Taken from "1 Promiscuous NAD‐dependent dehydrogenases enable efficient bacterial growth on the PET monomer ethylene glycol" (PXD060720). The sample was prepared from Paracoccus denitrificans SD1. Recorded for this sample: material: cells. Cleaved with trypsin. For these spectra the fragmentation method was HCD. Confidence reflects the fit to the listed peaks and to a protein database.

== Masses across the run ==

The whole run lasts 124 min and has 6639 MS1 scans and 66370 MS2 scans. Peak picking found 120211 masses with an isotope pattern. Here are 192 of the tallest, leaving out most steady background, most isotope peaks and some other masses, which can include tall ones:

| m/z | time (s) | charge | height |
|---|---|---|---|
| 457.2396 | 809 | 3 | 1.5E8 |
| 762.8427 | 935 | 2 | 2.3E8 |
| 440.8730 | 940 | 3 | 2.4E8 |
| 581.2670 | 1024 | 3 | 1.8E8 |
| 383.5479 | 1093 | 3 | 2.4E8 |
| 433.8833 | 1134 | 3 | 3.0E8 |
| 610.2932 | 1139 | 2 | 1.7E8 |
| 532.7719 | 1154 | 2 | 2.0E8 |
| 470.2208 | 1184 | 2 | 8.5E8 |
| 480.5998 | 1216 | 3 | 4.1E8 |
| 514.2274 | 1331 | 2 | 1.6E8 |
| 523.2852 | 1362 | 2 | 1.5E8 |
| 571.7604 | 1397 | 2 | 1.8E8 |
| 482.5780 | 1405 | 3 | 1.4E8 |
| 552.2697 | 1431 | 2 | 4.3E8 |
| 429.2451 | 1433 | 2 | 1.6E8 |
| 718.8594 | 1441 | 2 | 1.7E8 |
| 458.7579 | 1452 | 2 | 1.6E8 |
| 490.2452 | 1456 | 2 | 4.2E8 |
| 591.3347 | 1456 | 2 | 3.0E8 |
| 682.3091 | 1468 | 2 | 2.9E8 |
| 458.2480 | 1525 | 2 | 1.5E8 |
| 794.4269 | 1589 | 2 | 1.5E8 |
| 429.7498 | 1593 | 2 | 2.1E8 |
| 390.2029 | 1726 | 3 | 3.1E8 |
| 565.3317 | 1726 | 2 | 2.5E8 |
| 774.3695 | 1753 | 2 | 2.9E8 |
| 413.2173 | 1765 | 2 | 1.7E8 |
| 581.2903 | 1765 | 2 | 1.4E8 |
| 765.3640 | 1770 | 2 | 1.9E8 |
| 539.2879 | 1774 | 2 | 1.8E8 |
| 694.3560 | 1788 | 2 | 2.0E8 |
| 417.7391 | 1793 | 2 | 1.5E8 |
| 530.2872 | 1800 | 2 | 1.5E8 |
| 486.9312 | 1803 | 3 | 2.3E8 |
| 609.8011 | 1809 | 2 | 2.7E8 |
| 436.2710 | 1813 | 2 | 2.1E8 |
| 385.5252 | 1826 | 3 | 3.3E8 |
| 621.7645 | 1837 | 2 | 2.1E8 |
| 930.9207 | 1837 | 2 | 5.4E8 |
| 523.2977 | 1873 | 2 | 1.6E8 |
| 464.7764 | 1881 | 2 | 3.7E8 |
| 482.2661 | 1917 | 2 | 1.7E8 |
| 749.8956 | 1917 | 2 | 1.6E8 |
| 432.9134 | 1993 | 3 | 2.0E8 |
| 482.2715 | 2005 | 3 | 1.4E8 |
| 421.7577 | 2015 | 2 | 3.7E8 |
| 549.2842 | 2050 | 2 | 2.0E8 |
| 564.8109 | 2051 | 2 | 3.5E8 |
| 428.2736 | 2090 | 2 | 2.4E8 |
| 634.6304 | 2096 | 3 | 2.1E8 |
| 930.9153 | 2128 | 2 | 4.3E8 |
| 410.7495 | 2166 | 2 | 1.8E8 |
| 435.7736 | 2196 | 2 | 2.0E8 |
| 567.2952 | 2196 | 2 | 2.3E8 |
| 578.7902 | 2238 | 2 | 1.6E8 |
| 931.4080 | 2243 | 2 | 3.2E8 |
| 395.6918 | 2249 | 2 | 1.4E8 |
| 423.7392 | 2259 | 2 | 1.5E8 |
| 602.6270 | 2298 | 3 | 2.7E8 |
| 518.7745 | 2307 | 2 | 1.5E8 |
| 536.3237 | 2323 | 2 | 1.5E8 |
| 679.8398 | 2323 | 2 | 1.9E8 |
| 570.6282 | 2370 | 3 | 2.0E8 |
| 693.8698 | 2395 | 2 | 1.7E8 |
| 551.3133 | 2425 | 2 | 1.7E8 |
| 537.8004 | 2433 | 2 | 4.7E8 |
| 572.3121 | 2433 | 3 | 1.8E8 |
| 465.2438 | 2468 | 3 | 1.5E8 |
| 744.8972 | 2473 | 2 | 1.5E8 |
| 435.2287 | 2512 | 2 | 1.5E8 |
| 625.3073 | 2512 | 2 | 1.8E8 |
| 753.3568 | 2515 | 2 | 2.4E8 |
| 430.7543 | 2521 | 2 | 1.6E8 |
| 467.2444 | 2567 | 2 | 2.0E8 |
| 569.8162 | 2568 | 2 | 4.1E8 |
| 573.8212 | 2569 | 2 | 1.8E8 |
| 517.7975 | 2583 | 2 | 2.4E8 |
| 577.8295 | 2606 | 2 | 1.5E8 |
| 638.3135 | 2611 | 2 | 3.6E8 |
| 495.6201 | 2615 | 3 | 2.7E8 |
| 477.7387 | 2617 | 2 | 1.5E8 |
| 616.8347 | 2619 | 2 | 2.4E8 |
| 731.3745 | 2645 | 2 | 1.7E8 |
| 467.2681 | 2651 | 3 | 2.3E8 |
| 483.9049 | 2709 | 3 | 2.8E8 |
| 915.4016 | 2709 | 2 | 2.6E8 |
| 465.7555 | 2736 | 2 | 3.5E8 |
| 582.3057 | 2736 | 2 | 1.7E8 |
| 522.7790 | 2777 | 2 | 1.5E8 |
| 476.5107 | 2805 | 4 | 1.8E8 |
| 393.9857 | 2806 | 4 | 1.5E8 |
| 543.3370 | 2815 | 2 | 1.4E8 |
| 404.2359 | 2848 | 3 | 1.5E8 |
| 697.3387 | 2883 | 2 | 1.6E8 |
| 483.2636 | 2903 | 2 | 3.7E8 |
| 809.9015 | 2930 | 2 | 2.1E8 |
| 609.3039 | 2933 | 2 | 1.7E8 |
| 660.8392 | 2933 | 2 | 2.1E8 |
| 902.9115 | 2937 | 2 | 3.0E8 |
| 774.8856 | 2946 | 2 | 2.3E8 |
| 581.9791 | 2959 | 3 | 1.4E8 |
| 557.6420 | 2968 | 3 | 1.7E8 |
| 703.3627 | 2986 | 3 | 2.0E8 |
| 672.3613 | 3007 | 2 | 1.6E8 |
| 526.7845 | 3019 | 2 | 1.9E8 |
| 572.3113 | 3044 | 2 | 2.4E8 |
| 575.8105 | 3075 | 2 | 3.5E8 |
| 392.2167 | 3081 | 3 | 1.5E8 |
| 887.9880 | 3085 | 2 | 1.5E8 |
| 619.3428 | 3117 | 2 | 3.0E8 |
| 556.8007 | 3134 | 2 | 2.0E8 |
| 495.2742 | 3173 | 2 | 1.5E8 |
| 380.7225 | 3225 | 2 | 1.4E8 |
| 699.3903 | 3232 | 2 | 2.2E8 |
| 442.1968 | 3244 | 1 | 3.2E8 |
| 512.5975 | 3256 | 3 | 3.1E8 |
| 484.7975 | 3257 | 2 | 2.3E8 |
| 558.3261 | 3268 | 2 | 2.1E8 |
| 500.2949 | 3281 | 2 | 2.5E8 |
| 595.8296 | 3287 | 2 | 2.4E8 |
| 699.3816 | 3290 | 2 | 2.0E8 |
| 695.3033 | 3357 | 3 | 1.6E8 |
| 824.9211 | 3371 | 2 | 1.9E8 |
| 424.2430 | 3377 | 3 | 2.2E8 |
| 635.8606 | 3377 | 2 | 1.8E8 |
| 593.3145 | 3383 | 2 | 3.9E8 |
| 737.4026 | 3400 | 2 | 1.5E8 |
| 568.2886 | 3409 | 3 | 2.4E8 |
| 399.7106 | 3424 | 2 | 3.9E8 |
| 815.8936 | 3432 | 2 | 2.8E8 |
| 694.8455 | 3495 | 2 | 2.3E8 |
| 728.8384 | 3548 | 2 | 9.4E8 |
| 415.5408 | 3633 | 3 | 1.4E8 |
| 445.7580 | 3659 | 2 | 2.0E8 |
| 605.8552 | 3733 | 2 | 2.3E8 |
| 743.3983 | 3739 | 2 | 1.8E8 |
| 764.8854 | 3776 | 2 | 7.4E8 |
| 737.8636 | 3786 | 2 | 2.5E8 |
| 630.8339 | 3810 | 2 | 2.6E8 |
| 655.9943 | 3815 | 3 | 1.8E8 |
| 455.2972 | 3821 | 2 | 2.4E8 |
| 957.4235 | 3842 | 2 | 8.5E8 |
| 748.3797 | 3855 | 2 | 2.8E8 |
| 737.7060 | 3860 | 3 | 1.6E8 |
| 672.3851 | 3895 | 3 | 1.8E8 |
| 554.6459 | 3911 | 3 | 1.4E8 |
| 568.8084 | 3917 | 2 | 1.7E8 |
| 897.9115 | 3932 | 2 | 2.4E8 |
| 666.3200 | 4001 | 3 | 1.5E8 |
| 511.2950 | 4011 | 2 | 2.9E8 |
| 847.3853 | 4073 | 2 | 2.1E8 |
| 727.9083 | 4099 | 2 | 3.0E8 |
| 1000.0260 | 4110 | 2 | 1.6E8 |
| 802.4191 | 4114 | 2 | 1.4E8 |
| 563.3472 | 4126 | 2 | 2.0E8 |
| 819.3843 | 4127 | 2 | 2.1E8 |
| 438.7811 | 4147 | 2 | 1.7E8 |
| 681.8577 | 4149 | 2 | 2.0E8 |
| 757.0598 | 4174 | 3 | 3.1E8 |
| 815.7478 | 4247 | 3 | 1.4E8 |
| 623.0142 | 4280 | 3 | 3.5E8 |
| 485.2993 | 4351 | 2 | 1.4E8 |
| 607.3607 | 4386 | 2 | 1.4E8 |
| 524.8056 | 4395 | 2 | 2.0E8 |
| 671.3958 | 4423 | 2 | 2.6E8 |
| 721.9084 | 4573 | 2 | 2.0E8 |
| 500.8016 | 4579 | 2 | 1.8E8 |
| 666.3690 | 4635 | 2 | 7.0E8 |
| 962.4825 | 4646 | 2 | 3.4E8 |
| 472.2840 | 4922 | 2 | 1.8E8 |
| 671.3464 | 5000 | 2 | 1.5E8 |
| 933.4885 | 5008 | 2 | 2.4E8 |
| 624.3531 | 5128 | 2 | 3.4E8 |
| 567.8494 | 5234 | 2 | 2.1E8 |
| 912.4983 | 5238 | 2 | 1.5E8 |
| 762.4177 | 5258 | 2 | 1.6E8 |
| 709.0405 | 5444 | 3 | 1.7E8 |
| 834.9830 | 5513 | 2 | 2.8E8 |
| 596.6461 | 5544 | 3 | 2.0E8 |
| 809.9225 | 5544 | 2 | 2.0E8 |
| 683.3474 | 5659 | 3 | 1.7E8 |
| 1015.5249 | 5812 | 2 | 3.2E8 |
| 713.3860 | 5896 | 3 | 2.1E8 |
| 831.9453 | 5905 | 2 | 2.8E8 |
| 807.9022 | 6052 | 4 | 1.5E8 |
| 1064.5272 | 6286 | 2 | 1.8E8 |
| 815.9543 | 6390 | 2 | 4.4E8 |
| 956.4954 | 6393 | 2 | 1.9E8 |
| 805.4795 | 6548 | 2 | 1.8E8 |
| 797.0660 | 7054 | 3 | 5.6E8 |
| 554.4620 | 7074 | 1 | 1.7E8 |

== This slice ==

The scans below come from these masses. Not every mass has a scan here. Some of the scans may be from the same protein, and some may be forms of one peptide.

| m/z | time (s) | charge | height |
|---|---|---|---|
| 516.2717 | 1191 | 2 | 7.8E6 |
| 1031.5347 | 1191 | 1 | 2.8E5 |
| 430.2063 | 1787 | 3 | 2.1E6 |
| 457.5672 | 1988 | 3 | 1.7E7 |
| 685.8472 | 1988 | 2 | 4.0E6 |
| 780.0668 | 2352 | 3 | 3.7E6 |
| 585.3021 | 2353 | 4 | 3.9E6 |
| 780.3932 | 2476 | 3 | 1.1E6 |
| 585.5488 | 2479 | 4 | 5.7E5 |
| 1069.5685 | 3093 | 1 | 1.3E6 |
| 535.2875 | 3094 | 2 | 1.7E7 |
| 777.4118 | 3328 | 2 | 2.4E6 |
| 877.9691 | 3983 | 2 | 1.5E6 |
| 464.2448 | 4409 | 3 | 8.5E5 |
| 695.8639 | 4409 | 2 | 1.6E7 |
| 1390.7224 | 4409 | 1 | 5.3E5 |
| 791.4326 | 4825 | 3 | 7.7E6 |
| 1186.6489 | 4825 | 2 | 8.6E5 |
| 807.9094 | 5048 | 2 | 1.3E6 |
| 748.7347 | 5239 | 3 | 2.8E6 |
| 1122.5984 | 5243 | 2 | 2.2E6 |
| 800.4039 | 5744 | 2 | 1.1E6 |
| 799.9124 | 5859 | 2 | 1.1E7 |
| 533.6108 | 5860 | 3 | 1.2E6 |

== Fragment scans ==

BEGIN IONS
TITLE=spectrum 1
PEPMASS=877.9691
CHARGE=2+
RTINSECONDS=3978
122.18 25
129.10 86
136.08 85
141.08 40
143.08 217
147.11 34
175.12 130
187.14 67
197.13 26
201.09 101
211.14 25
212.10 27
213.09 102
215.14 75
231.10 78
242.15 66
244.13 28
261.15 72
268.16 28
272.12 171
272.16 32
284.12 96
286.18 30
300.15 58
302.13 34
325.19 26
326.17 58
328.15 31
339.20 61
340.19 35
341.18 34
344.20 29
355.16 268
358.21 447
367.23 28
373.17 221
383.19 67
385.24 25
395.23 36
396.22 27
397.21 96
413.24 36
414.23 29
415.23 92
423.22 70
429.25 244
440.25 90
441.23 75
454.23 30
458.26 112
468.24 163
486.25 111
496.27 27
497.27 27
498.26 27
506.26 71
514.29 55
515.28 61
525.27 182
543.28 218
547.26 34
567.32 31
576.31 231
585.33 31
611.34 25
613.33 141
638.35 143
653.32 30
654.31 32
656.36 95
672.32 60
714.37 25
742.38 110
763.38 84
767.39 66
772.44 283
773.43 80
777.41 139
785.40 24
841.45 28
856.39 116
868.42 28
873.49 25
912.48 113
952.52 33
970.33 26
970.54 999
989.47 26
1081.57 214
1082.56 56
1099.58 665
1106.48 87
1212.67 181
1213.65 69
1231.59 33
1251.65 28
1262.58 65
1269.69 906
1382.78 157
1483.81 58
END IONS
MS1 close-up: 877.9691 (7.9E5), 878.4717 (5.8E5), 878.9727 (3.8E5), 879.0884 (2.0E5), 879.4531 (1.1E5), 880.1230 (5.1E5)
Ions assigned:
y1 +K	147.11
y2 +N	261.15
y3 +P	358.21
y4 +A	429.25
y5 +F	576.31
y7 +PV	772.44
y8 +T	873.49
y9 +P	970.54
y10 +E	1099.58
y11 +I	1212.67
y12 +G	1269.69
y13 +L	1382.78
y14 +T	1483.81
b2 +AA	143.08
b3 +E	272.12
b4 +T	373.17
b5 +L	486.25
b6 +G	543.28
b7 +I	656.36
b8 +E	785.40
y1-H2O	129.10
y3-NH3	341.18
y9-H2O	952.52
y10-H2O	1081.57
y10-NH3	1082.56
b4-H2O	355.16
b5-H2O	468.24
b6-H2O	525.27
b7-H2O	638.35
b8-H2O	767.39
a3	244.13
a5	458.26
a6	515.28
internal-TL-CO	187.14
internal-PV	197.13
internal-AE	201.09
internal-PN	212.10
internal-ET-H2O	213.09
internal-TL	215.14
internal-ET	231.10
internal-AET-H2O	284.12
internal-GIE	300.15
internal-AET	302.13
internal-EPT	328.15
internal-PVF	344.20
internal-TLGI	385.24
internal-PTPV	395.23
internal-GIEP	397.21
internal-LGIE	413.24
internal-IEPT	441.23
internal-PTPVFA	613.33
Proposed sequence: AAETLGIEPTPVFAPNK 99%
Protein: Aconitase (Pden_4567, A1BAT6)

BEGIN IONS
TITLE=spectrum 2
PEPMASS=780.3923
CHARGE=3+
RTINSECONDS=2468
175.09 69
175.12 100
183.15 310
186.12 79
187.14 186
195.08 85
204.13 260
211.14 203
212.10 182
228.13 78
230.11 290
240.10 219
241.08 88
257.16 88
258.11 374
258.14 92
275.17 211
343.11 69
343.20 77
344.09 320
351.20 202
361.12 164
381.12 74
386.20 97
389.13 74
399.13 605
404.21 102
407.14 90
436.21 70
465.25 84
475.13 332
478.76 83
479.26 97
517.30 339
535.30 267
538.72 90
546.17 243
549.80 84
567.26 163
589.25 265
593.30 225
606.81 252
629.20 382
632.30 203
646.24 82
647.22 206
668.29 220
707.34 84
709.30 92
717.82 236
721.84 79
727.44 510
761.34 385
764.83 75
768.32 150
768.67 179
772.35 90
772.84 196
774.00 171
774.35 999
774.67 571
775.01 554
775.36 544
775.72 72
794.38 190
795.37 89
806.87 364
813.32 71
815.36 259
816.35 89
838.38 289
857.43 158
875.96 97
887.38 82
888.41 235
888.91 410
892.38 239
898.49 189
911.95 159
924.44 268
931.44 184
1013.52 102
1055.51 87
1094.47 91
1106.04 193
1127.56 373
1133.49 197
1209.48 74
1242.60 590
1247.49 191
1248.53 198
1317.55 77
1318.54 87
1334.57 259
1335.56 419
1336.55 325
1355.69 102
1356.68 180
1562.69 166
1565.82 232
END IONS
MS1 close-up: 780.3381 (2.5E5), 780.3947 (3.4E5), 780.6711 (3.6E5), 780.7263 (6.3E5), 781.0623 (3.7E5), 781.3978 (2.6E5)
Ions assigned:
y2 +QK	275.17
y3 +E	404.21
y4 +L	517.30
y6 +PI	727.44
y8 +GN	898.49
y9 +D	1013.52
y10 +N	1127.56
y11 +N[Deamidated]	1242.60
y12 +L	1355.69
y14 +PI	1565.82
y16++ +GK	875.96
y19++ +DED	1055.51
y20++ +T	1106.04
b5	589.25
b7 +GK	774.35
b8++ +P	436.21
b11++ +ILN[Deamidated]	606.81
b15++	806.87
b17++ +PI	911.95
y2-H2O	257.16
y2-NH3	258.14
y3-H2O	386.20
Proposed sequence: KTDEDGKPILN[Deamidated]NDGNPILEQK 98%
Protein: Aconitase (Pden_4567, A1BAT6)

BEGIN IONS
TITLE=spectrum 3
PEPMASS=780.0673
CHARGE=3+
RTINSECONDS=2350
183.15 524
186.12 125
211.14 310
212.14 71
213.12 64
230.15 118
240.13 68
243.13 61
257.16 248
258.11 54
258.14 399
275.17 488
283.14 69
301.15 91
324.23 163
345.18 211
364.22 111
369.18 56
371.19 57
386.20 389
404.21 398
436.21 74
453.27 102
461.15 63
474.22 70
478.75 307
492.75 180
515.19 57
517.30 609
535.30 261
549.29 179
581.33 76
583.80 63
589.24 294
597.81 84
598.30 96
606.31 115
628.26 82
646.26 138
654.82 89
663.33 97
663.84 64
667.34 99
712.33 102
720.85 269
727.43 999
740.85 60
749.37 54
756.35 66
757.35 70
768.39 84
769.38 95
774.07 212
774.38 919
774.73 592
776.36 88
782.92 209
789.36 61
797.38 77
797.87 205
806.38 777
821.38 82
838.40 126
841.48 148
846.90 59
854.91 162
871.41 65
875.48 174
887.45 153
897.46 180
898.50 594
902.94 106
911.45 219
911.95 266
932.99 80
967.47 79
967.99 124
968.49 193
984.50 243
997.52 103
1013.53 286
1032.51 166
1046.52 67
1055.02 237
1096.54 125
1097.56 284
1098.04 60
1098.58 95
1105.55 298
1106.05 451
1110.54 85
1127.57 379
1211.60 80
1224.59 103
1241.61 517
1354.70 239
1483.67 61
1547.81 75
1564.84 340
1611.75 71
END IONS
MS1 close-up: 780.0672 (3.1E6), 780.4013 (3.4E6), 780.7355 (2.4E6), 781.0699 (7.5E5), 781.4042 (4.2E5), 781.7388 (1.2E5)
Against scan 2, the neutral mass is about 0.97 Da lighter. The peaks in common include that scan's b8++, y2, y3, y4, y6, y8, y9 and y10. Moved by the same mass, divided by the ion's charge: that scan's b11++ to 606.31, b15++ to 806.38, b17++ to 911.45, y11 to 1241.61, y12 to 1354.70.
Ions assigned:
y2 +QK	275.17
y3 +E	404.21
y4 +L	517.30
y6 +PI	727.43
y6++	364.22
y7 +N	841.48
y8 +G	898.50
y9 +D	1013.53
y10 +N	1127.57
y11 +N	1241.61
y12 +L	1354.70
y14 +PI	1564.84
y14++	782.92
y16++ +GK	875.48
y17++ +D	932.99
y18++ +E	997.52
y19++ +D	1055.02
y20++ +T	1105.55
b2 +KT	230.15
b3 +D	345.18
b4 +E	474.22
b5 +D	589.24
b6 +G	646.26
b8 +KP	871.41
b8++	436.21
b9 +I	984.50
b9++	492.75
b10++ +L	549.29
b11++ +N	606.31
b13++ +ND	720.85
b14++ +G	749.37
b15 +N	1611.75
b15++	806.38
b16++ +P	854.91
b17++ +I	911.45
b18++ +L	967.99
b19++ +E	1032.51
b20++ +Q	1096.54
y2-H2O	257.16
y2-NH3	258.14
y3-H2O	386.20
y10-NH3	1110.54
y11-NH3	1224.59
y14-NH3	1547.81
y19-NH3++	1046.52
b2-H2O	212.14
b2-NH3	213.12
b6-H2O	628.26
b7-H2O	756.35
b9-NH3	967.47
b11-NH3++	597.81
b12-NH3++	654.82
b13-NH3++	712.33
b14-NH3++	740.85
b15-H2O++	797.38
b15-NH3++	797.87
b17-NH3++	902.94
precursor-H2O+++	774.07
internal-PI-CO	183.15
internal-GK	186.12
internal-PI	211.14
internal-LE	243.13
internal-EQ	258.11
internal-DGK	301.15
internal-PIL	324.23
internal-LEQ	371.19
internal-PILE	453.27
internal-TDED	461.15
internal-PILEQ	581.33
internal-PILNND	667.34
b11-NH3++ isotope	598.30
b17++ isotope	911.95
b18++ isotope	968.49
y20++ isotope	1106.05
Proposed sequence: KTDEDGKPILNNDGNPILEQK 99%
Protein: Aconitase (Pden_4567, A1BAT6)

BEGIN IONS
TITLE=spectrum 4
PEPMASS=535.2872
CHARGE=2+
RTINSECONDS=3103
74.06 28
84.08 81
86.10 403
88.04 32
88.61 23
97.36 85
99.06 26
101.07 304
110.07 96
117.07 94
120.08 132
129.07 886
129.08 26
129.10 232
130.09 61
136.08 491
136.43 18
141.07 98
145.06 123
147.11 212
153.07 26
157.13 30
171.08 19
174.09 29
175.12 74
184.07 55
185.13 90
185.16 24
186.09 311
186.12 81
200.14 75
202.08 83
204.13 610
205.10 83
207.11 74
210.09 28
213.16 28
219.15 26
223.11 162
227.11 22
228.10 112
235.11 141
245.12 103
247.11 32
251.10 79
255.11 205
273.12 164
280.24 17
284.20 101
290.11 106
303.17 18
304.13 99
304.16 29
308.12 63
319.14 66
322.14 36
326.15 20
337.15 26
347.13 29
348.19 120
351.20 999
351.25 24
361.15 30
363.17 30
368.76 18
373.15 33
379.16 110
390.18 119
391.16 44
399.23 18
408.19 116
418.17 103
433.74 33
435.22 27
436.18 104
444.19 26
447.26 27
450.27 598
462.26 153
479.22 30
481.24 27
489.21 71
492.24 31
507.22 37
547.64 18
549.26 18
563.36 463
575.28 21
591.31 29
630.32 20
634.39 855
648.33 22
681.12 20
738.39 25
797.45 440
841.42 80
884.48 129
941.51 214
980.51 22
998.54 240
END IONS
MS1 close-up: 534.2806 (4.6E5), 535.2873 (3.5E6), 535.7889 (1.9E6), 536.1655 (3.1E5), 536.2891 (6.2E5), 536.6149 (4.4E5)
Ions assigned:
y1 +K	147.11
y2 +G	204.13
y3 +F	351.20
y4 +V	450.27
y5 +I	563.36
y6 +A	634.39
y7 +Y	797.45
y7++	399.23
y8 +S	884.48
y9 +G	941.51
y10 +G	998.54
b2 +AG	129.07
b3 +G	186.09
b4 +S	273.12
b5 +Y	436.18
b6 +A	507.22
y1-H2O	129.10
y1-NH3	130.09
y2-H2O	186.12
y8-H2O++	433.74
y9-H2O++	462.26
y10-H2O	980.51
b4-H2O	255.11
b5-H2O	418.17
b6-H2O	489.21
a2	101.07
a4	245.12
a5	408.19
a6	479.22
internal-GS-CO	117.07
internal-GS	145.06
internal-AI-CO	157.13
internal-GGS-H2O	184.07
internal-AI	185.13
internal-IV-CO	185.16
internal-GGS	202.08
internal-FG	205.10
internal-YA-CO	207.11
internal-IV	213.16
internal-SY-CO	223.11
internal-YA	235.11
internal-SY	251.10
internal-AIV	284.20
internal-GSY-H2O	290.11
internal-SYA-H2O	304.13
internal-VFG	304.16
internal-GSY	308.12
internal-SYA	322.14
internal-YAI	348.19
internal-GSYA	379.16
internal-SYAI	435.22
internal-YAIV	447.26
K-NH3 immonium	84.08
L/I immonium	86.10
F immonium	120.08
Y immonium	136.08
Proposed sequence: AGGSYAIVFGK 99%
Protein: Aconitase (Pden_4567, A1BAT6)

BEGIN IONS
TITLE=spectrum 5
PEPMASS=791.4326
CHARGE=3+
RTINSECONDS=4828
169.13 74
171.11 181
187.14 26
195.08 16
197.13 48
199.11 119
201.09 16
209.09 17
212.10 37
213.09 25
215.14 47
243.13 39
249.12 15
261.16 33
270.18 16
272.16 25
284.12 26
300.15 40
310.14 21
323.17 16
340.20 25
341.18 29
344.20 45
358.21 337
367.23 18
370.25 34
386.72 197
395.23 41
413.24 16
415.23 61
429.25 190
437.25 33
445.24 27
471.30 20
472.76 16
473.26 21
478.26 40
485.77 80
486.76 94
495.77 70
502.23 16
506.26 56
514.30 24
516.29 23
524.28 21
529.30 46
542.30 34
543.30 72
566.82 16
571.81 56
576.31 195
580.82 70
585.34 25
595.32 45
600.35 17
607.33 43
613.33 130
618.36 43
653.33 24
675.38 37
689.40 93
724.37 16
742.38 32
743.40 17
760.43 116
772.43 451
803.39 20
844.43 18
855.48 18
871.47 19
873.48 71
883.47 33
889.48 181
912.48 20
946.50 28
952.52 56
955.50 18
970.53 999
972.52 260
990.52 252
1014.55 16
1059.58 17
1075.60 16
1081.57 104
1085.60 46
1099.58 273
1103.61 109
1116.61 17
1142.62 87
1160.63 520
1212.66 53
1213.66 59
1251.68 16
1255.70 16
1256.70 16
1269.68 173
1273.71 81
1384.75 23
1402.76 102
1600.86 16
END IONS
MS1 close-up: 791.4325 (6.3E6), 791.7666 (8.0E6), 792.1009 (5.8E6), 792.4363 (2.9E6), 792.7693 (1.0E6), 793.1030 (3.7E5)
Against scan 1, this peptide measures about 617.35 Da heavier. Recurring here: scan 1's y4, y5, y7, y8, y9, y10, y11 and y12. Shifted by that mass: that scan's b2 to 760.43 (b7 here), b3 to 889.48 (b8 here), b4 to 990.52 (b9 here), b5 to 1103.61 (b10 here), b6 to 1160.63 (b11 here).
Ions assigned:
y2 +NK	261.16
y3 +P	358.21
y4 +A	429.25
y5 +F	576.31
y6 +V	675.38
y7 +P	772.43
y7++	386.72
y8 +T	873.48
y8++	437.25
y9 +P	970.53
y9++	485.77
y10 +E	1099.58
y11 +I	1212.66
y12 +G	1269.68
b3 +KLQ	370.25
b4 +T	471.30
b5 +F	618.36
b6 +A	689.40
b7 +A	760.43
b8 +E	889.48
b8++	445.24
b9 +T	990.52
b9++	495.77
b10 +L	1103.61
b11 +G	1160.63
b11++	580.82
b12 +I	1273.71
b13 +E	1402.76
b15 +PT	1600.86
b18++ +PVF	972.52
y3-H2O	340.20
y3-NH3	341.18
y8-H2O	855.48
y9-H2O	952.52
y10-H2O	1081.57
y12-H2O	1251.68
b5-H2O	600.35
b8-H2O	871.47
b9-H2O++	486.76
b10-H2O	1085.60
b10-H2O++	543.30
b11-H2O	1142.62
b11-H2O++	571.81
b12-H2O	1255.70
b12-NH3	1256.70
b13-H2O	1384.75
internal-PV-CO	169.13
internal-LG	171.11
internal-TL-CO	187.14
internal-PV	197.13
internal-PT	199.11
internal-AE	201.09
internal-PN	212.10
internal-TL	215.14
internal-IE	243.13
internal-TF	249.12
internal-TLG	272.16
internal-GIE	300.15
internal-PVF	344.20
internal-PTPV	395.23
internal-LGIE	413.24
internal-PVFA	415.23
internal-PTPVF	542.30
internal-PTPVFA	613.33
y11 isotope	1213.66
Proposed sequence: KLQTFAAETLGIEPTPVFAPNK 99%
Protein: Aconitase (Pden_4567, A1BAT6)

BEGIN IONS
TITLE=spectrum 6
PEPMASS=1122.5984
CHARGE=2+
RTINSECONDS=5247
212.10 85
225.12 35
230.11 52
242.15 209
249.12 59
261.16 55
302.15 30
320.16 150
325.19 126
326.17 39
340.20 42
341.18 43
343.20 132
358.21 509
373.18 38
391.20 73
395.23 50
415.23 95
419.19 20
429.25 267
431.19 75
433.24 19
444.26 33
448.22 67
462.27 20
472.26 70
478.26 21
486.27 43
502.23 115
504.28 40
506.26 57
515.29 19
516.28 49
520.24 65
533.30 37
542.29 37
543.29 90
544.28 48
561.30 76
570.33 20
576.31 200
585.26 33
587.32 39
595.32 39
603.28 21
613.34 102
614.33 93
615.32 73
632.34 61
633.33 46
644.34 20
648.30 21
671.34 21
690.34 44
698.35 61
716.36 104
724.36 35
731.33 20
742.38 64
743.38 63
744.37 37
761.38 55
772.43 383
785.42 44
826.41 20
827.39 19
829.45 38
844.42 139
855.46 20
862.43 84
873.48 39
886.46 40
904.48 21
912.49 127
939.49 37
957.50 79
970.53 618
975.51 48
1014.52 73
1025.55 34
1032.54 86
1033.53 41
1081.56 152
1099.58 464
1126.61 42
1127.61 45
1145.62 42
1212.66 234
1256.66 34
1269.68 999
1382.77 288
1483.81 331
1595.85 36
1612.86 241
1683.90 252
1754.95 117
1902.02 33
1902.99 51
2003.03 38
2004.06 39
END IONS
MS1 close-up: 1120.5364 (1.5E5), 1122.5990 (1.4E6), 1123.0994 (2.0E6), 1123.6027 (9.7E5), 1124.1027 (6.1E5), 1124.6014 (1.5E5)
Against scan 5, the neutral mass is about 128.09 Da lighter. Recurring here: scan 5's y4, y5, y7, y8, y9, y10, y11 and y12. Shifted by that mass: scan 5's b3 to 242.15 (b2 here), b4 to 343.20 (b3 here), b6 to 561.30 (b5 here), b7 to 632.34 (b6 here), b8 to 761.38 (b7 here).
Ions assigned:
y2 +NK	261.16
y3 +P	358.21
y4 +A	429.25
y5 +F	576.31
y7 +PV	772.43
y8 +T	873.48
y9 +P	970.53
y10 +E	1099.58
y11 +I	1212.66
y12 +G	1269.68
y13 +L	1382.77
y14 +T	1483.81
y15 +E	1612.86
y16 +A	1683.90
y17 +A	1754.95
y18 +F	1902.02
y19 +T	2003.03
b2 +LQ	242.15
b3 +T	343.20
b5 +FA	561.30
b6 +A	632.34
b7 +E	761.38
b8 +T	862.43
b9 +L	975.51
b10 +G	1032.54
b11 +I	1145.62
y3-H2O	340.20
y3-NH3	341.18
y10-H2O	1081.56
b2-NH3	225.12
b3-H2O	325.19
b3-NH3	326.17
b4-H2O	472.26
b5-H2O	543.29
b6-H2O	614.33
b6-NH3	615.32
b7-H2O	743.38
b8-H2O	844.42
b9-H2O	957.50
b10-H2O	1014.52
b11-H2O	1127.61
b12-H2O	1256.66
a5	533.30
internal-PN	212.10
internal-QT	230.11
internal-TF	249.12
internal-TFA-H2O	302.15
internal-TFA	320.16
internal-TFAA	391.20
internal-PTPV	395.23
internal-PVFA	415.23
internal-FAAE	419.19
internal-QTFA	448.22
internal-PTPVF	542.29
internal-PTPVFA	613.34
Proposed sequence: LQTFAAETLGIEPTPVFAPNK 99%
Protein: Aconitase (Pden_4567, A1BAT6)

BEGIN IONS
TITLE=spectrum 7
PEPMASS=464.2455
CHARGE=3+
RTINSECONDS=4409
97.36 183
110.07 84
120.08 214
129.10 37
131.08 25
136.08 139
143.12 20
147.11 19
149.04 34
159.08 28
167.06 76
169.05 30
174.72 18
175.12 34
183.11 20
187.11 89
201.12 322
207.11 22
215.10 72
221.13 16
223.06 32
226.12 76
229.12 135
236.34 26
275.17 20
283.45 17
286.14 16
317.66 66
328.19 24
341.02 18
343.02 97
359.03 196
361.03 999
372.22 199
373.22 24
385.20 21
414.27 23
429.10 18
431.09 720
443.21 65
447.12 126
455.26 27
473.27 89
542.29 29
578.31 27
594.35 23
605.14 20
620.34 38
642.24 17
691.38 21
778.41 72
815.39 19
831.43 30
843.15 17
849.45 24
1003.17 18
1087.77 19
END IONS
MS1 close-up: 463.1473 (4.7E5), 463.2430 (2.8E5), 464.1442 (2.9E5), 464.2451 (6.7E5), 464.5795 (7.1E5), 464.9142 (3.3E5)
Ions assigned:
y1 +K	147.11
y2 +Q	275.17
y3 +P	372.22
y4 +T	473.27
y5 +F	620.34
y6 +A	691.38
y7 +S	778.41
y8 +A	849.45
b2 +DL	229.12
b3 +V	328.19
b4 +D	443.21
b5 +V	542.29
y1-H2O	129.10
y4-H2O	455.26
y8-H2O	831.43
a2	201.12
internal-DVA	286.14
F immonium	120.08
Proposed sequence: DLVDVASAFTPQK 99%
Protein: Aconitase (Pden_4567, A1BAT6)

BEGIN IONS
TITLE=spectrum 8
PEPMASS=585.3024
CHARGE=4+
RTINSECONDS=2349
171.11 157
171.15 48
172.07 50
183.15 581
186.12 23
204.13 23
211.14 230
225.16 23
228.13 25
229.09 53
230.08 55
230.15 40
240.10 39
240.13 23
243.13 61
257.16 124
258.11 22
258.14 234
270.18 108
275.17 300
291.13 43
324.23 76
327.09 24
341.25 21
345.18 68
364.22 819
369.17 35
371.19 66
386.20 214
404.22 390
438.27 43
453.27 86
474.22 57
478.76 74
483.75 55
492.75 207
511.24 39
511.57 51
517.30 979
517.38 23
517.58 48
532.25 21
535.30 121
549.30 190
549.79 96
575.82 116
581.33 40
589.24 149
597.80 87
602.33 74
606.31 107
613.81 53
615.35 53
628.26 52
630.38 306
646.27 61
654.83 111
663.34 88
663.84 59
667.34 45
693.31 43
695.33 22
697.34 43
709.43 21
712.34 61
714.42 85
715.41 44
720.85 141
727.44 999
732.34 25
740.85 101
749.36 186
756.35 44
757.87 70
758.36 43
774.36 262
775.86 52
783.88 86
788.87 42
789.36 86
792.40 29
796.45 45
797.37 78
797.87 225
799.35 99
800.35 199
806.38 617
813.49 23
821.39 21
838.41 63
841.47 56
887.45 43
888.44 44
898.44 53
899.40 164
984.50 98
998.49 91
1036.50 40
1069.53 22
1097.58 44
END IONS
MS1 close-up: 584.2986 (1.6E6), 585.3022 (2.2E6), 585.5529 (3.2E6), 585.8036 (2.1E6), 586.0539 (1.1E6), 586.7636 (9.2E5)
The same neutral mass as scan 3, at another charge and at about the same time. Recurring here: scan 3's b14++, b15++, y2, y3, y4, y6, y6++ and y7.
Ions assigned:
y2 +QK	275.17
y3 +E	404.22
y4 +L	517.30
y5 +I	630.38
y6 +P	727.44
y6++	364.22
y7 +N	841.47
b2 +KT	230.15
b3 +D	345.18
b4 +E	474.22
b5 +D	589.24
b6 +G	646.27
b7 +K	774.36
b9 +PI	984.50
b9++	492.75
b10 +L	1097.58
b10++	549.30
b11++ +N	606.31
b12++ +N	663.34
b13++ +D	720.85
b14++ +G	749.36
b15++ +N	806.38
y2-H2O	257.16
y2-NH3	258.14
y3-H2O	386.20
y6-H2O	709.43
b6-H2O	628.26
b7-H2O	756.35
b9-H2O++	483.75
b11-NH3++	597.80
b12-NH3++	654.83
b13-NH3++	712.34
b14-NH3++	740.85
b15-H2O++	797.37
b15-NH3++	797.87
internal-GN	172.07
internal-PI-CO	183.15
internal-GK	186.12
internal-PI	211.14
internal-LN	228.13
internal-NN	229.09
internal-ND	230.08
internal-EQ-H2O	240.10
internal-LE	243.13
internal-EQ	258.11
internal-PIL	324.23
internal-LEQ	371.19
internal-PILN	438.27
internal-PILE	453.27
internal-PILEQ	581.33
internal-PILNND	667.34
Proposed sequence: KTDEDGKPILNNDGNPILEQK 99%
Protein: Aconitase (Pden_4567, A1BAT6)

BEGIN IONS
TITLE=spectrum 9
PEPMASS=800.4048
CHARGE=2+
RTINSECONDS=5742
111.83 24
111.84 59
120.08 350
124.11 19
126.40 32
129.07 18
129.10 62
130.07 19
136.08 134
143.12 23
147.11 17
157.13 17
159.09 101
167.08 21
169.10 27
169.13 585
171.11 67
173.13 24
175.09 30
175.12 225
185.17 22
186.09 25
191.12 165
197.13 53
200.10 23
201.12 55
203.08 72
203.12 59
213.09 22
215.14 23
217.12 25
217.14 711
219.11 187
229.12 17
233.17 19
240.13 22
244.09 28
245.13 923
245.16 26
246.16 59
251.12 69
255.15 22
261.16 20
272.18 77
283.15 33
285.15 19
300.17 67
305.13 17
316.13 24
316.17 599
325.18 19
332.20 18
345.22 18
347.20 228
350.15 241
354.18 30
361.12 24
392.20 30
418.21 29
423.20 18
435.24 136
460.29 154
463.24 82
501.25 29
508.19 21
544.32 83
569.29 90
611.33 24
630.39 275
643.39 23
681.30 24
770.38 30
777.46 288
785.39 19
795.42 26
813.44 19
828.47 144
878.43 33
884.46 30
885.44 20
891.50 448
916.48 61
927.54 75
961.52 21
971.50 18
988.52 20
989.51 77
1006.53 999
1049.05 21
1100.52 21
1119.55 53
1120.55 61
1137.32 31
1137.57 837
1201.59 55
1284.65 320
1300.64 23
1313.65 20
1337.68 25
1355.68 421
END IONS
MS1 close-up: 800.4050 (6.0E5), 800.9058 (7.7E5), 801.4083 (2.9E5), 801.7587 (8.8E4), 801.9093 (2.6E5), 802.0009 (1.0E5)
Ions assigned:
y1 +R	175.12
y2 +A	246.16
y3 +T	347.20
y4 +I	460.29
y6 +GL	630.39
y7 +F	777.46
y8 +N	891.50
y9 +N[Deamidated]	1006.53
y10 +M	1137.57
y10++	569.29
y11 +F	1284.65
y12 +A	1355.68
b2 +LM	245.13
b3 +A	316.17
b4 +F	463.24
y9-H2O	988.52
y9-NH3	989.51
y10-NH3	1120.55
a2	217.14
a4	435.24
internal-GL-CO	143.12
internal-GL	171.11
internal-MA-CO	175.09
internal-AF-CO	191.12
internal-IT-H2O	197.13
internal-MA	203.08
internal-IT	215.14
internal-AF	219.11
internal-MAF	350.15
internal-MN[Deamidated]N	361.12
internal-FMN[Deamidated]N	508.19
F immonium	120.08
Proposed sequence: LMAFMN[Deamidated]NFGLITAR 99%
Protein: Aconitase (Pden_4567, A1BAT6)

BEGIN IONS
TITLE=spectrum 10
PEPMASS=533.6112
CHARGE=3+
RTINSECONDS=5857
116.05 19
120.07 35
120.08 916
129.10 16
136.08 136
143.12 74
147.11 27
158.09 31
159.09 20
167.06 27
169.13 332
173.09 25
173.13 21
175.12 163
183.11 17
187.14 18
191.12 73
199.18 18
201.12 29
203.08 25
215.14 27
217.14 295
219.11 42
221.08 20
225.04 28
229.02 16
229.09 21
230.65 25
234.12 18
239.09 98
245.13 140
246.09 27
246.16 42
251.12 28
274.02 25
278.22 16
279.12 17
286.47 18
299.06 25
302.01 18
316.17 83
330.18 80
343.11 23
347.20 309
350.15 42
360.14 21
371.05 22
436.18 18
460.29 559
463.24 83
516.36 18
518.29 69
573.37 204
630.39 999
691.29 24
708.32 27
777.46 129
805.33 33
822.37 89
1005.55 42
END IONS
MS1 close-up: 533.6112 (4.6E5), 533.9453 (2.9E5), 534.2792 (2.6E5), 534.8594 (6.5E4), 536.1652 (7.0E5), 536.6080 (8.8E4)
Relative to scan 9, this peptide measures about 0.98 Da lighter. Shared peaks include that scan's b3, b4, y1, y2, y3, y4, y6 and y7. Shifted by that mass: scan 9's y9 to 1005.55.
Ions assigned:
y1 +R	175.12
y2 +A	246.16
y3 +T	347.20
y4 +I	460.29
y4++	230.65
y5 +L	573.37
y6 +G	630.39
y7 +F	777.46
y9 +NN	1005.55
b2 +LM	245.13
b3 +A	316.17
b4 +F	463.24
b6 +MN	708.32
b7 +N	822.37
y1-NH3	158.09
y3-NH3	330.18
b6-NH3	691.29
b7-NH3	805.33
a2	217.14
internal-TA	173.09
internal-IT-CO	187.14
internal-AF-CO	191.12
internal-MA	203.08
internal-IT	215.14
internal-AF	219.11
internal-NN	229.09
internal-MN	246.09
internal-FM-CO	251.12
internal-FM	279.12
internal-MAF	350.15
internal-MNN	360.14
F immonium	120.08
Proposed sequence: LMAFMNNFGLITAR 99%
Protein: Aconitase (Pden_4567, A1BAT6)

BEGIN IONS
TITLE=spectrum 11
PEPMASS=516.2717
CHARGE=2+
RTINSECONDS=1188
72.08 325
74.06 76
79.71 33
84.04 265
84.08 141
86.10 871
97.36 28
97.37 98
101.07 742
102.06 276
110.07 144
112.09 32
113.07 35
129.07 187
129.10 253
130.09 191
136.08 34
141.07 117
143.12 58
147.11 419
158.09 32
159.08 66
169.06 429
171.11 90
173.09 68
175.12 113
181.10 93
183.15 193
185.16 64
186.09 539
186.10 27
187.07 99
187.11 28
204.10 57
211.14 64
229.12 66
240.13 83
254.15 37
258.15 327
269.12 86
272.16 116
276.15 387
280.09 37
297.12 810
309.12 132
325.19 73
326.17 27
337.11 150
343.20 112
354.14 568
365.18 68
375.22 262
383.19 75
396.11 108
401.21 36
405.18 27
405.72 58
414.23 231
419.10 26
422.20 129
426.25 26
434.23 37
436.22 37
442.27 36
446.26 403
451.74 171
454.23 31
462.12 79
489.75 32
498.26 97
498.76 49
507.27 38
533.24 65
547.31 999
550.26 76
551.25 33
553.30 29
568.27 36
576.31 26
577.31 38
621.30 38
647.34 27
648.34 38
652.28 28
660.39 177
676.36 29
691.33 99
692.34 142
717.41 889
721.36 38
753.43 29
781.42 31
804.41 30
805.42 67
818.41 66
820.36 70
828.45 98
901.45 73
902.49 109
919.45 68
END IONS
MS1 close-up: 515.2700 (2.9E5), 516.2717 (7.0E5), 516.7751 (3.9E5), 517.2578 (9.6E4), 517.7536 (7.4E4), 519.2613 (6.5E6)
Ions assigned:
y1 +K	147.11
y2 +E	276.15
y3 +V	375.22
y4 +A	446.26
y5 +T	547.31
y6 +L	660.39
y7 +G	717.41
y9 +GQ	902.49
b2 +EG	187.07
y1-H2O	129.10
y1-NH3	130.09
y2-H2O	258.15
y8-NH3	828.45
y8-H2O++	414.23
b2-H2O	169.06
b3-H2O	297.12
b4-H2O	354.14
b6-H2O	568.27
a1	102.06
a2	159.08
precursor-H2O++	507.27
internal-GL-CO	143.12
internal-GQ-CO	158.09
internal-GL	171.11
internal-TA	173.09
internal-GQ	186.09
internal-VE	229.12
internal-GLT-H2O	254.15
internal-GLT	272.16
internal-TAVE	401.21
V immonium	72.08
T immonium	74.06
E-H2O immonium	84.04
K-NH3 immonium	84.08
L/I immonium	86.10
Q immonium	101.07
Proposed sequence: EGQGLTAVEK 99%
Protein: Aconitase (Pden_4567, A1BAT6)

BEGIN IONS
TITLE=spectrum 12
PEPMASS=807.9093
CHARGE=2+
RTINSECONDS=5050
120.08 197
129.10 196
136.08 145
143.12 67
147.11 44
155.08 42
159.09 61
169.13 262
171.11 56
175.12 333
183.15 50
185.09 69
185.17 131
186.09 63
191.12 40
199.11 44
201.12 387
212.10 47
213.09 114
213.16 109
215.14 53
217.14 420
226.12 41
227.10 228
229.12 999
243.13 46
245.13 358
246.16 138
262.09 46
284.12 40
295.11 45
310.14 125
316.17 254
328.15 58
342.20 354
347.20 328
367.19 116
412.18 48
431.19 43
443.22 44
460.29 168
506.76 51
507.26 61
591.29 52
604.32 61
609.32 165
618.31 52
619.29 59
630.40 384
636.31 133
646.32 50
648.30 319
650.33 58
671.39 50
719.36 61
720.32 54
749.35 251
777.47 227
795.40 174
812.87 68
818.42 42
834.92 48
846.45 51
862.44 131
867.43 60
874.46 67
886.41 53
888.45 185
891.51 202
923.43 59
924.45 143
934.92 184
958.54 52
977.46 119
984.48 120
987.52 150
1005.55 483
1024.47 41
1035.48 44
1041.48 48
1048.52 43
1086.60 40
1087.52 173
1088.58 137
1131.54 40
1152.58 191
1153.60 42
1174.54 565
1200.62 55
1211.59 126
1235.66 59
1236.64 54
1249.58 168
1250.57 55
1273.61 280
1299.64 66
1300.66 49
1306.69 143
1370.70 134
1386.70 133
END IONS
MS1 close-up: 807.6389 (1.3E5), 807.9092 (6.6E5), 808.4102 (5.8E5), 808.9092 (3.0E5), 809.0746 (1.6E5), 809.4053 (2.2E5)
Compared with scan 10, this peptide measures about 15.99 Da heavier. The peaks in common include scan 10's b3, y1, y2, y3, y4, y6, y7 and y9.
Ions assigned:
y1 +R	175.12
y2 +A	246.16
y3 +T	347.20
y4 +I	460.29
y6 +GL	630.40
y7 +F	777.47
y8 +N	891.51
y9 +N	1005.55
y10 +M[Oxidation]	1152.58
y11 +F	1299.64
y11++	650.33
y12 +A	1370.70
b2 +LM	245.13
b3 +A	316.17
y11-CH4SO	1235.66
y12-CH4SO	1306.69
a2	217.14
F immonium	120.08
Proposed sequence: LMAFM[Oxidation]NNFGLITAR 99%
Protein: Aconitase (Pden_4567, A1BAT6)
Further peaks fit a co-eluting peptide: VEIVSYEWGEYLK [z=2] - y1 147.11, b2 229.12, b3 342.20, y5 609.32, y6 795.40, y7 924.45, y9 1174.54, y10 1273.61, y11 1386.70

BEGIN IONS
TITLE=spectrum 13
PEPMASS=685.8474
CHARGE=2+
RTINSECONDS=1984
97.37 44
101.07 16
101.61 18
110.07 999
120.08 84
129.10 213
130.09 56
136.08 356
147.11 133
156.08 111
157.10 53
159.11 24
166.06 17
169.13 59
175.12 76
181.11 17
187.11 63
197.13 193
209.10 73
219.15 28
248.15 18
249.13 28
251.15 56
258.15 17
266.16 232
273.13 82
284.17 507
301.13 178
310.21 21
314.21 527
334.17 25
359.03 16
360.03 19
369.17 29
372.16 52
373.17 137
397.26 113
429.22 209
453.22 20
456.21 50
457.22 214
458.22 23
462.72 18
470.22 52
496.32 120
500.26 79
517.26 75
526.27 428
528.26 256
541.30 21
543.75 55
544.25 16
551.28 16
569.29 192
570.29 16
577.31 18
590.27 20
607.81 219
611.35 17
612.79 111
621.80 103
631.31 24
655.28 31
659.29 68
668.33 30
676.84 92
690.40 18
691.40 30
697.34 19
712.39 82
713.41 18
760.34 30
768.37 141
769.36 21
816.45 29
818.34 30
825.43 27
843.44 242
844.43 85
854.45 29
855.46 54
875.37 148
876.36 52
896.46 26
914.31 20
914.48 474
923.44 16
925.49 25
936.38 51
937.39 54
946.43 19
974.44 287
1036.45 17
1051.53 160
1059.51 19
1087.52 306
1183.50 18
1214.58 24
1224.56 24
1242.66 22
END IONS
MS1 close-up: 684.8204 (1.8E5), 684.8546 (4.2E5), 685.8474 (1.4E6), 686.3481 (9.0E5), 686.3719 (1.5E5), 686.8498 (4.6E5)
Ions assigned:
y1 +K	147.11
y2 +H	284.17
y3 +I	397.26
y4 +V	496.32
y5 +D	611.35
y6 +T	712.39
y7 +M	843.44
y8 +A	914.48
y9 +H	1051.53
y9++	526.27
y10 +Y	1214.58
y10++	607.81
b2 +GV	157.10
b4 +YH	457.22
b5 +A	528.26
b6 +M	659.29
b7 +T	760.34
b8 +D	875.37
b9 +V	974.44
b10 +I	1087.52
b11++ +H	612.79
y1-NH3	130.09
y2-H2O	266.16
y7-H2O	825.43
y8-H2O	896.46
y9-H2O++	517.26
a2	129.10
a4	429.22
a5	500.26
precursor-H2O++	676.84
internal-HA-CO	181.11
internal-HA	209.10
internal-IH	251.15
internal-YH-CO	273.13
internal-YH	301.13
internal-YHA	372.16
H immonium	110.07
Y immonium	136.08
Proposed sequence: GVYHAMTDVIHK 99%
Protein: Aconitase (Pden_4567, A1BAT6)

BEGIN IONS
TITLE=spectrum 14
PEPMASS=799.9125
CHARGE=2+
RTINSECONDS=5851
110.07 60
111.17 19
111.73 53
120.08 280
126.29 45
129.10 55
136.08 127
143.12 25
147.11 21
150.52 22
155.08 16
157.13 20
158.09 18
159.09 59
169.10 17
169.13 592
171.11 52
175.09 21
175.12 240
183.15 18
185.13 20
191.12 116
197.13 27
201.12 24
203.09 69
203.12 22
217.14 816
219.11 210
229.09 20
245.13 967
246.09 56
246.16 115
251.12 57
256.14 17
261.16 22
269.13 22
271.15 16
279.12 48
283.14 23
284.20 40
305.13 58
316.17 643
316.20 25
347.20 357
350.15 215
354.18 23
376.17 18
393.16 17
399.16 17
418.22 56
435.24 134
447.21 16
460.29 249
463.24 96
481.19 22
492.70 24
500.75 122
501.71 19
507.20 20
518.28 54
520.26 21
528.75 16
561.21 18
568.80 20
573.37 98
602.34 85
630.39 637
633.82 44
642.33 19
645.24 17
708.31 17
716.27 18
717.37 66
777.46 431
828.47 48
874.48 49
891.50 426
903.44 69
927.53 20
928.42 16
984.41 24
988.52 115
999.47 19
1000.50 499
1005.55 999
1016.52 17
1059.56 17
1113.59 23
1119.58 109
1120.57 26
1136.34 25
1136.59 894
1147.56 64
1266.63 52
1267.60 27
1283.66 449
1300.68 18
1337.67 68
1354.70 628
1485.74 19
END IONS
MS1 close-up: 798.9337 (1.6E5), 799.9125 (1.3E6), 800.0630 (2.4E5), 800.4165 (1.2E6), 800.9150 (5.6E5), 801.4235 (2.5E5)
The same neutral mass as scan 10, in a different charge state and at about the same time. Recurring here: scan 10's y1, y2, y3, y4, y5, y6, y7 and y9.
Ions assigned:
y1 +R	175.12
y2 +A	246.16
y3 +T	347.20
y4 +I	460.29
y5 +L	573.37
y6 +G	630.39
y7 +F	777.46
y8 +N	891.50
y9 +N	1005.55
y10 +M	1136.59
y10++	568.80
y11 +F	1283.66
y11++	642.33
y12 +A	1354.70
y13 +M	1485.74
b2 +LM	245.13
b3 +A	316.17
b4 +F	463.24
y1-NH3	158.09
y8-NH3	874.48
y9-NH3	988.52
y11-NH3	1266.63
y11-NH3++	633.82
y12-NH3	1337.67
a2	217.14
a4	435.24
internal-GL-CO	143.12
internal-GL	171.11
internal-MA-CO	175.09
internal-AF-CO	191.12
internal-MA	203.09
internal-AF	219.11
internal-NN	229.09
internal-MN	246.09
internal-FM-CO	251.12
internal-FM	279.12
internal-GLI	284.20
internal-MAF	350.15
internal-FMN	393.16
internal-MAFM	481.19
internal-FMNN	507.20
F immonium	120.08
Proposed sequence: LMAFMNNFGLITAR 99%
Protein: Aconitase (Pden_4567, A1BAT6)

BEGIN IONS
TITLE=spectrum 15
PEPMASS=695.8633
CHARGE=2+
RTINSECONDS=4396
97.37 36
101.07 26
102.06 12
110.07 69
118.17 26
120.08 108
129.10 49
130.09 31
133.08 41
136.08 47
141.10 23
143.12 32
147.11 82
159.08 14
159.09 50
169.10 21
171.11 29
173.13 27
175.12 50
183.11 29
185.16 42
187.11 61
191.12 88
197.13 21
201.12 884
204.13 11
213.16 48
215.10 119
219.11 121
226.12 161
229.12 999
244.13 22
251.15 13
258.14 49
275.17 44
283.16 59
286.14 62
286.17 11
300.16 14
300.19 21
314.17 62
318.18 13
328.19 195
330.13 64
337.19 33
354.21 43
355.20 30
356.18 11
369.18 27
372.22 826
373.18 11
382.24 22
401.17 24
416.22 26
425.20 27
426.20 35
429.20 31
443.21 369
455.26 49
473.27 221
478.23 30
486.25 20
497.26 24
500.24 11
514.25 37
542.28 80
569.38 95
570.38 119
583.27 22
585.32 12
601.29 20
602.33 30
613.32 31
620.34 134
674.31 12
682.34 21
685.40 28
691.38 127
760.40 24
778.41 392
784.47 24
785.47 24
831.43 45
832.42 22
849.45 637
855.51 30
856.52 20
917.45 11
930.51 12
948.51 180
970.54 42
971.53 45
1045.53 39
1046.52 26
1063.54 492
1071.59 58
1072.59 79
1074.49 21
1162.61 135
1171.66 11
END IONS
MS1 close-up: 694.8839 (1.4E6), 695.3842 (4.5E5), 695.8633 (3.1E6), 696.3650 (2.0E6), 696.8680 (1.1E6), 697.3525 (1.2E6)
The same neutral mass as scan 7, at another charge and at about the same time. Recurring here: scan 7's y1, y2, y3, y4, y5, y6, y7 and y8.
Ions assigned:
y1 +K	147.11
y2 +Q	275.17
y3 +P	372.22
y4 +T	473.27
y5 +F	620.34
y6 +A	691.38
y7 +S	778.41
y8 +A	849.45
y9 +V	948.51
y10 +D	1063.54
y11 +V	1162.61
b2 +DL	229.12
b3 +V	328.19
b4 +D	443.21
b5 +V	542.28
b6 +A	613.32
y1-H2O	129.10
y1-NH3	130.09
y2-NH3	258.14
y3-H2O	354.21
y3-NH3	355.20
y4-H2O	455.26
y5-H2O	602.33
y6-H2O++	337.19
y7-H2O	760.40
y8-H2O	831.43
y8-NH3	832.42
y8-H2O++	416.22
y9-H2O	930.51
y10-H2O	1045.53
y10-NH3	1046.52
b4-H2O	425.20
b7-H2O	682.34
a2	201.12
a3	300.19
a6	585.32
internal-VA-CO	143.12
internal-VA	171.11
internal-LV-CO	185.16
internal-VD-CO	187.11
internal-AF-CO	191.12
internal-LV	213.16
internal-VD	215.10
internal-AF	219.11
internal-PQ	226.12
internal-DVA	286.14
internal-VDV	314.17
Q immonium	101.07
F immonium	120.08
Proposed sequence: DLVDVASAFTPQK 99%
Protein: Aconitase (Pden_4567, A1BAT6)

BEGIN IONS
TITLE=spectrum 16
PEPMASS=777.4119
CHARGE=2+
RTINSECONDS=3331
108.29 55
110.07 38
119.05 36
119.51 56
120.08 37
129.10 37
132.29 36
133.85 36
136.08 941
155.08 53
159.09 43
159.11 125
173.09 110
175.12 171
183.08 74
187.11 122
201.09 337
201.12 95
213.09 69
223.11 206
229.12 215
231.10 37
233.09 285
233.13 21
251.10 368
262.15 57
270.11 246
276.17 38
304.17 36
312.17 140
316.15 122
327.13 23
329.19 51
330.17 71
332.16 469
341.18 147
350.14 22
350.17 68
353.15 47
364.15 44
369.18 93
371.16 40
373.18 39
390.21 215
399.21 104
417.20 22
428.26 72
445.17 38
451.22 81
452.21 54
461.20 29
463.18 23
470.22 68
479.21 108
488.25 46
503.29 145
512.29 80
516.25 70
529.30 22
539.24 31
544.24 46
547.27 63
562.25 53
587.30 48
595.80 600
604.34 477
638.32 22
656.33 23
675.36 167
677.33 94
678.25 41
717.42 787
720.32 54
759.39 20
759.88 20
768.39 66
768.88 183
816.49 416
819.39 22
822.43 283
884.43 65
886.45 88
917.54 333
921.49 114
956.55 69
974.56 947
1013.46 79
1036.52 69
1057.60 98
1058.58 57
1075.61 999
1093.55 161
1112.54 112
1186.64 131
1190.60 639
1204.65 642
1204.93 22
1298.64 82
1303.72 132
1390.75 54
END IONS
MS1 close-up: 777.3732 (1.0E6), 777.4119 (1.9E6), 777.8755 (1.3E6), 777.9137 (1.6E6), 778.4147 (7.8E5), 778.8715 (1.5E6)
Ions assigned:
y1 +R	175.12
y2 +T	276.17
y3 +N	390.21
y4 +I	503.29
y5 +T	604.34
y6 +L	717.42
y7 +V	816.49
y8 +T	917.54
y9 +G	974.56
y10 +T	1075.61
y11 +E	1204.65
y12 +V	1303.72
y13 +S	1390.75
b2 +YS	251.10
b3 +V	350.17
b4 +E	479.21
y3-NH3	373.18
y9-H2O	956.55
y10-H2O	1057.60
y10-NH3	1058.58
y10-H2O++	529.30
y11-H2O	1186.64
b2-H2O	233.09
b3-H2O	332.16
b5-H2O	562.25
b7-H2O	720.32
b8-H2O	819.39
a2	223.11
a4	451.22
internal-SV-CO	159.11
internal-SV	187.11
internal-TV	201.12
internal-ET-H2O	213.09
internal-VE	229.12
internal-ET	231.10
internal-SVE	316.15
internal-VET	330.17
internal-SVET	417.20
Y immonium	136.08
Proposed sequence: YSVETGTVLTINTR 99%
Protein: Aconitase (Pden_4567, A1BAT6)

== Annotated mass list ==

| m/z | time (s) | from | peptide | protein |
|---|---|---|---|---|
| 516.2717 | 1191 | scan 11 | EGQGLTAVEK | Aconitase (A1BAT6) |
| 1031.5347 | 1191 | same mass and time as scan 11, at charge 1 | EGQGLTAVEK | Aconitase (A1BAT6) |
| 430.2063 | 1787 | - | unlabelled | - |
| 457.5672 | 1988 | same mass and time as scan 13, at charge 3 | GVYHAMTDVIHK | Aconitase (A1BAT6) |
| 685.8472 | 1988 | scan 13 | GVYHAMTDVIHK | Aconitase (A1BAT6) |
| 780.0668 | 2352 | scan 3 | KTDEDGKPILNNDGNPILEQK | Aconitase (A1BAT6) |
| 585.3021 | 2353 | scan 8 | KTDEDGKPILNNDGNPILEQK | Aconitase (A1BAT6) |
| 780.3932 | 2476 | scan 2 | KTDEDGKPILN[Deamidated]NDGNPILEQK | Aconitase (A1BAT6) |
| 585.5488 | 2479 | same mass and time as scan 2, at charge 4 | KTDEDGKPILN[Deamidated]NDGNPILEQK | Aconitase (A1BAT6) |
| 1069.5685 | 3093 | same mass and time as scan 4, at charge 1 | AGGSYAIVFGK | Aconitase (A1BAT6) |
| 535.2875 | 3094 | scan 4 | AGGSYAIVFGK | Aconitase (A1BAT6) |
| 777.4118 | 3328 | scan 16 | YSVETGTVLTINTR | Aconitase (A1BAT6) |
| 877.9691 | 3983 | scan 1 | AAETLGIEPTPVFAPNK | Aconitase (A1BAT6) |
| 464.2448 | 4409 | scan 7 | DLVDVASAFTPQK | Aconitase (A1BAT6) |
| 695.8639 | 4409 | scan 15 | DLVDVASAFTPQK | Aconitase (A1BAT6) |
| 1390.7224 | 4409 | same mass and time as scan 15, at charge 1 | DLVDVASAFTPQK | Aconitase (A1BAT6) |
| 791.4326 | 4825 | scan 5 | KLQTFAAETLGIEPTPVFAPNK | Aconitase (A1BAT6) |
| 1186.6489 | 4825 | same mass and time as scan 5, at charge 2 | KLQTFAAETLGIEPTPVFAPNK | Aconitase (A1BAT6) |
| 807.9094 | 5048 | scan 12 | LMAFM[Oxidation]NNFGLITAR | Aconitase (A1BAT6) |
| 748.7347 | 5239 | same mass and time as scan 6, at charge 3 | LQTFAAETLGIEPTPVFAPNK | Aconitase (A1BAT6) |
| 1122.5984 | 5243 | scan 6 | LQTFAAETLGIEPTPVFAPNK | Aconitase (A1BAT6) |
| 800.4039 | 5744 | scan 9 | LMAFMN[Deamidated]NFGLITAR | Aconitase (A1BAT6) |
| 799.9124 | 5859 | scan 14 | LMAFMNNFGLITAR | Aconitase (A1BAT6) |
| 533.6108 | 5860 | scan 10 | LMAFMNNFGLITAR | Aconitase (A1BAT6) |

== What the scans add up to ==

- Scans 1, 2, 3, 4, 5, 6, 7, 8, 9, 10, 11, 12, 13, 14, 15 and 16: 10 peptides of Aconitase (Pden_4567, A1BAT6). These scans cover residues 302-336, 348-360, 366-398, 403-412, 491-504 and 508-519 of its 930 residues.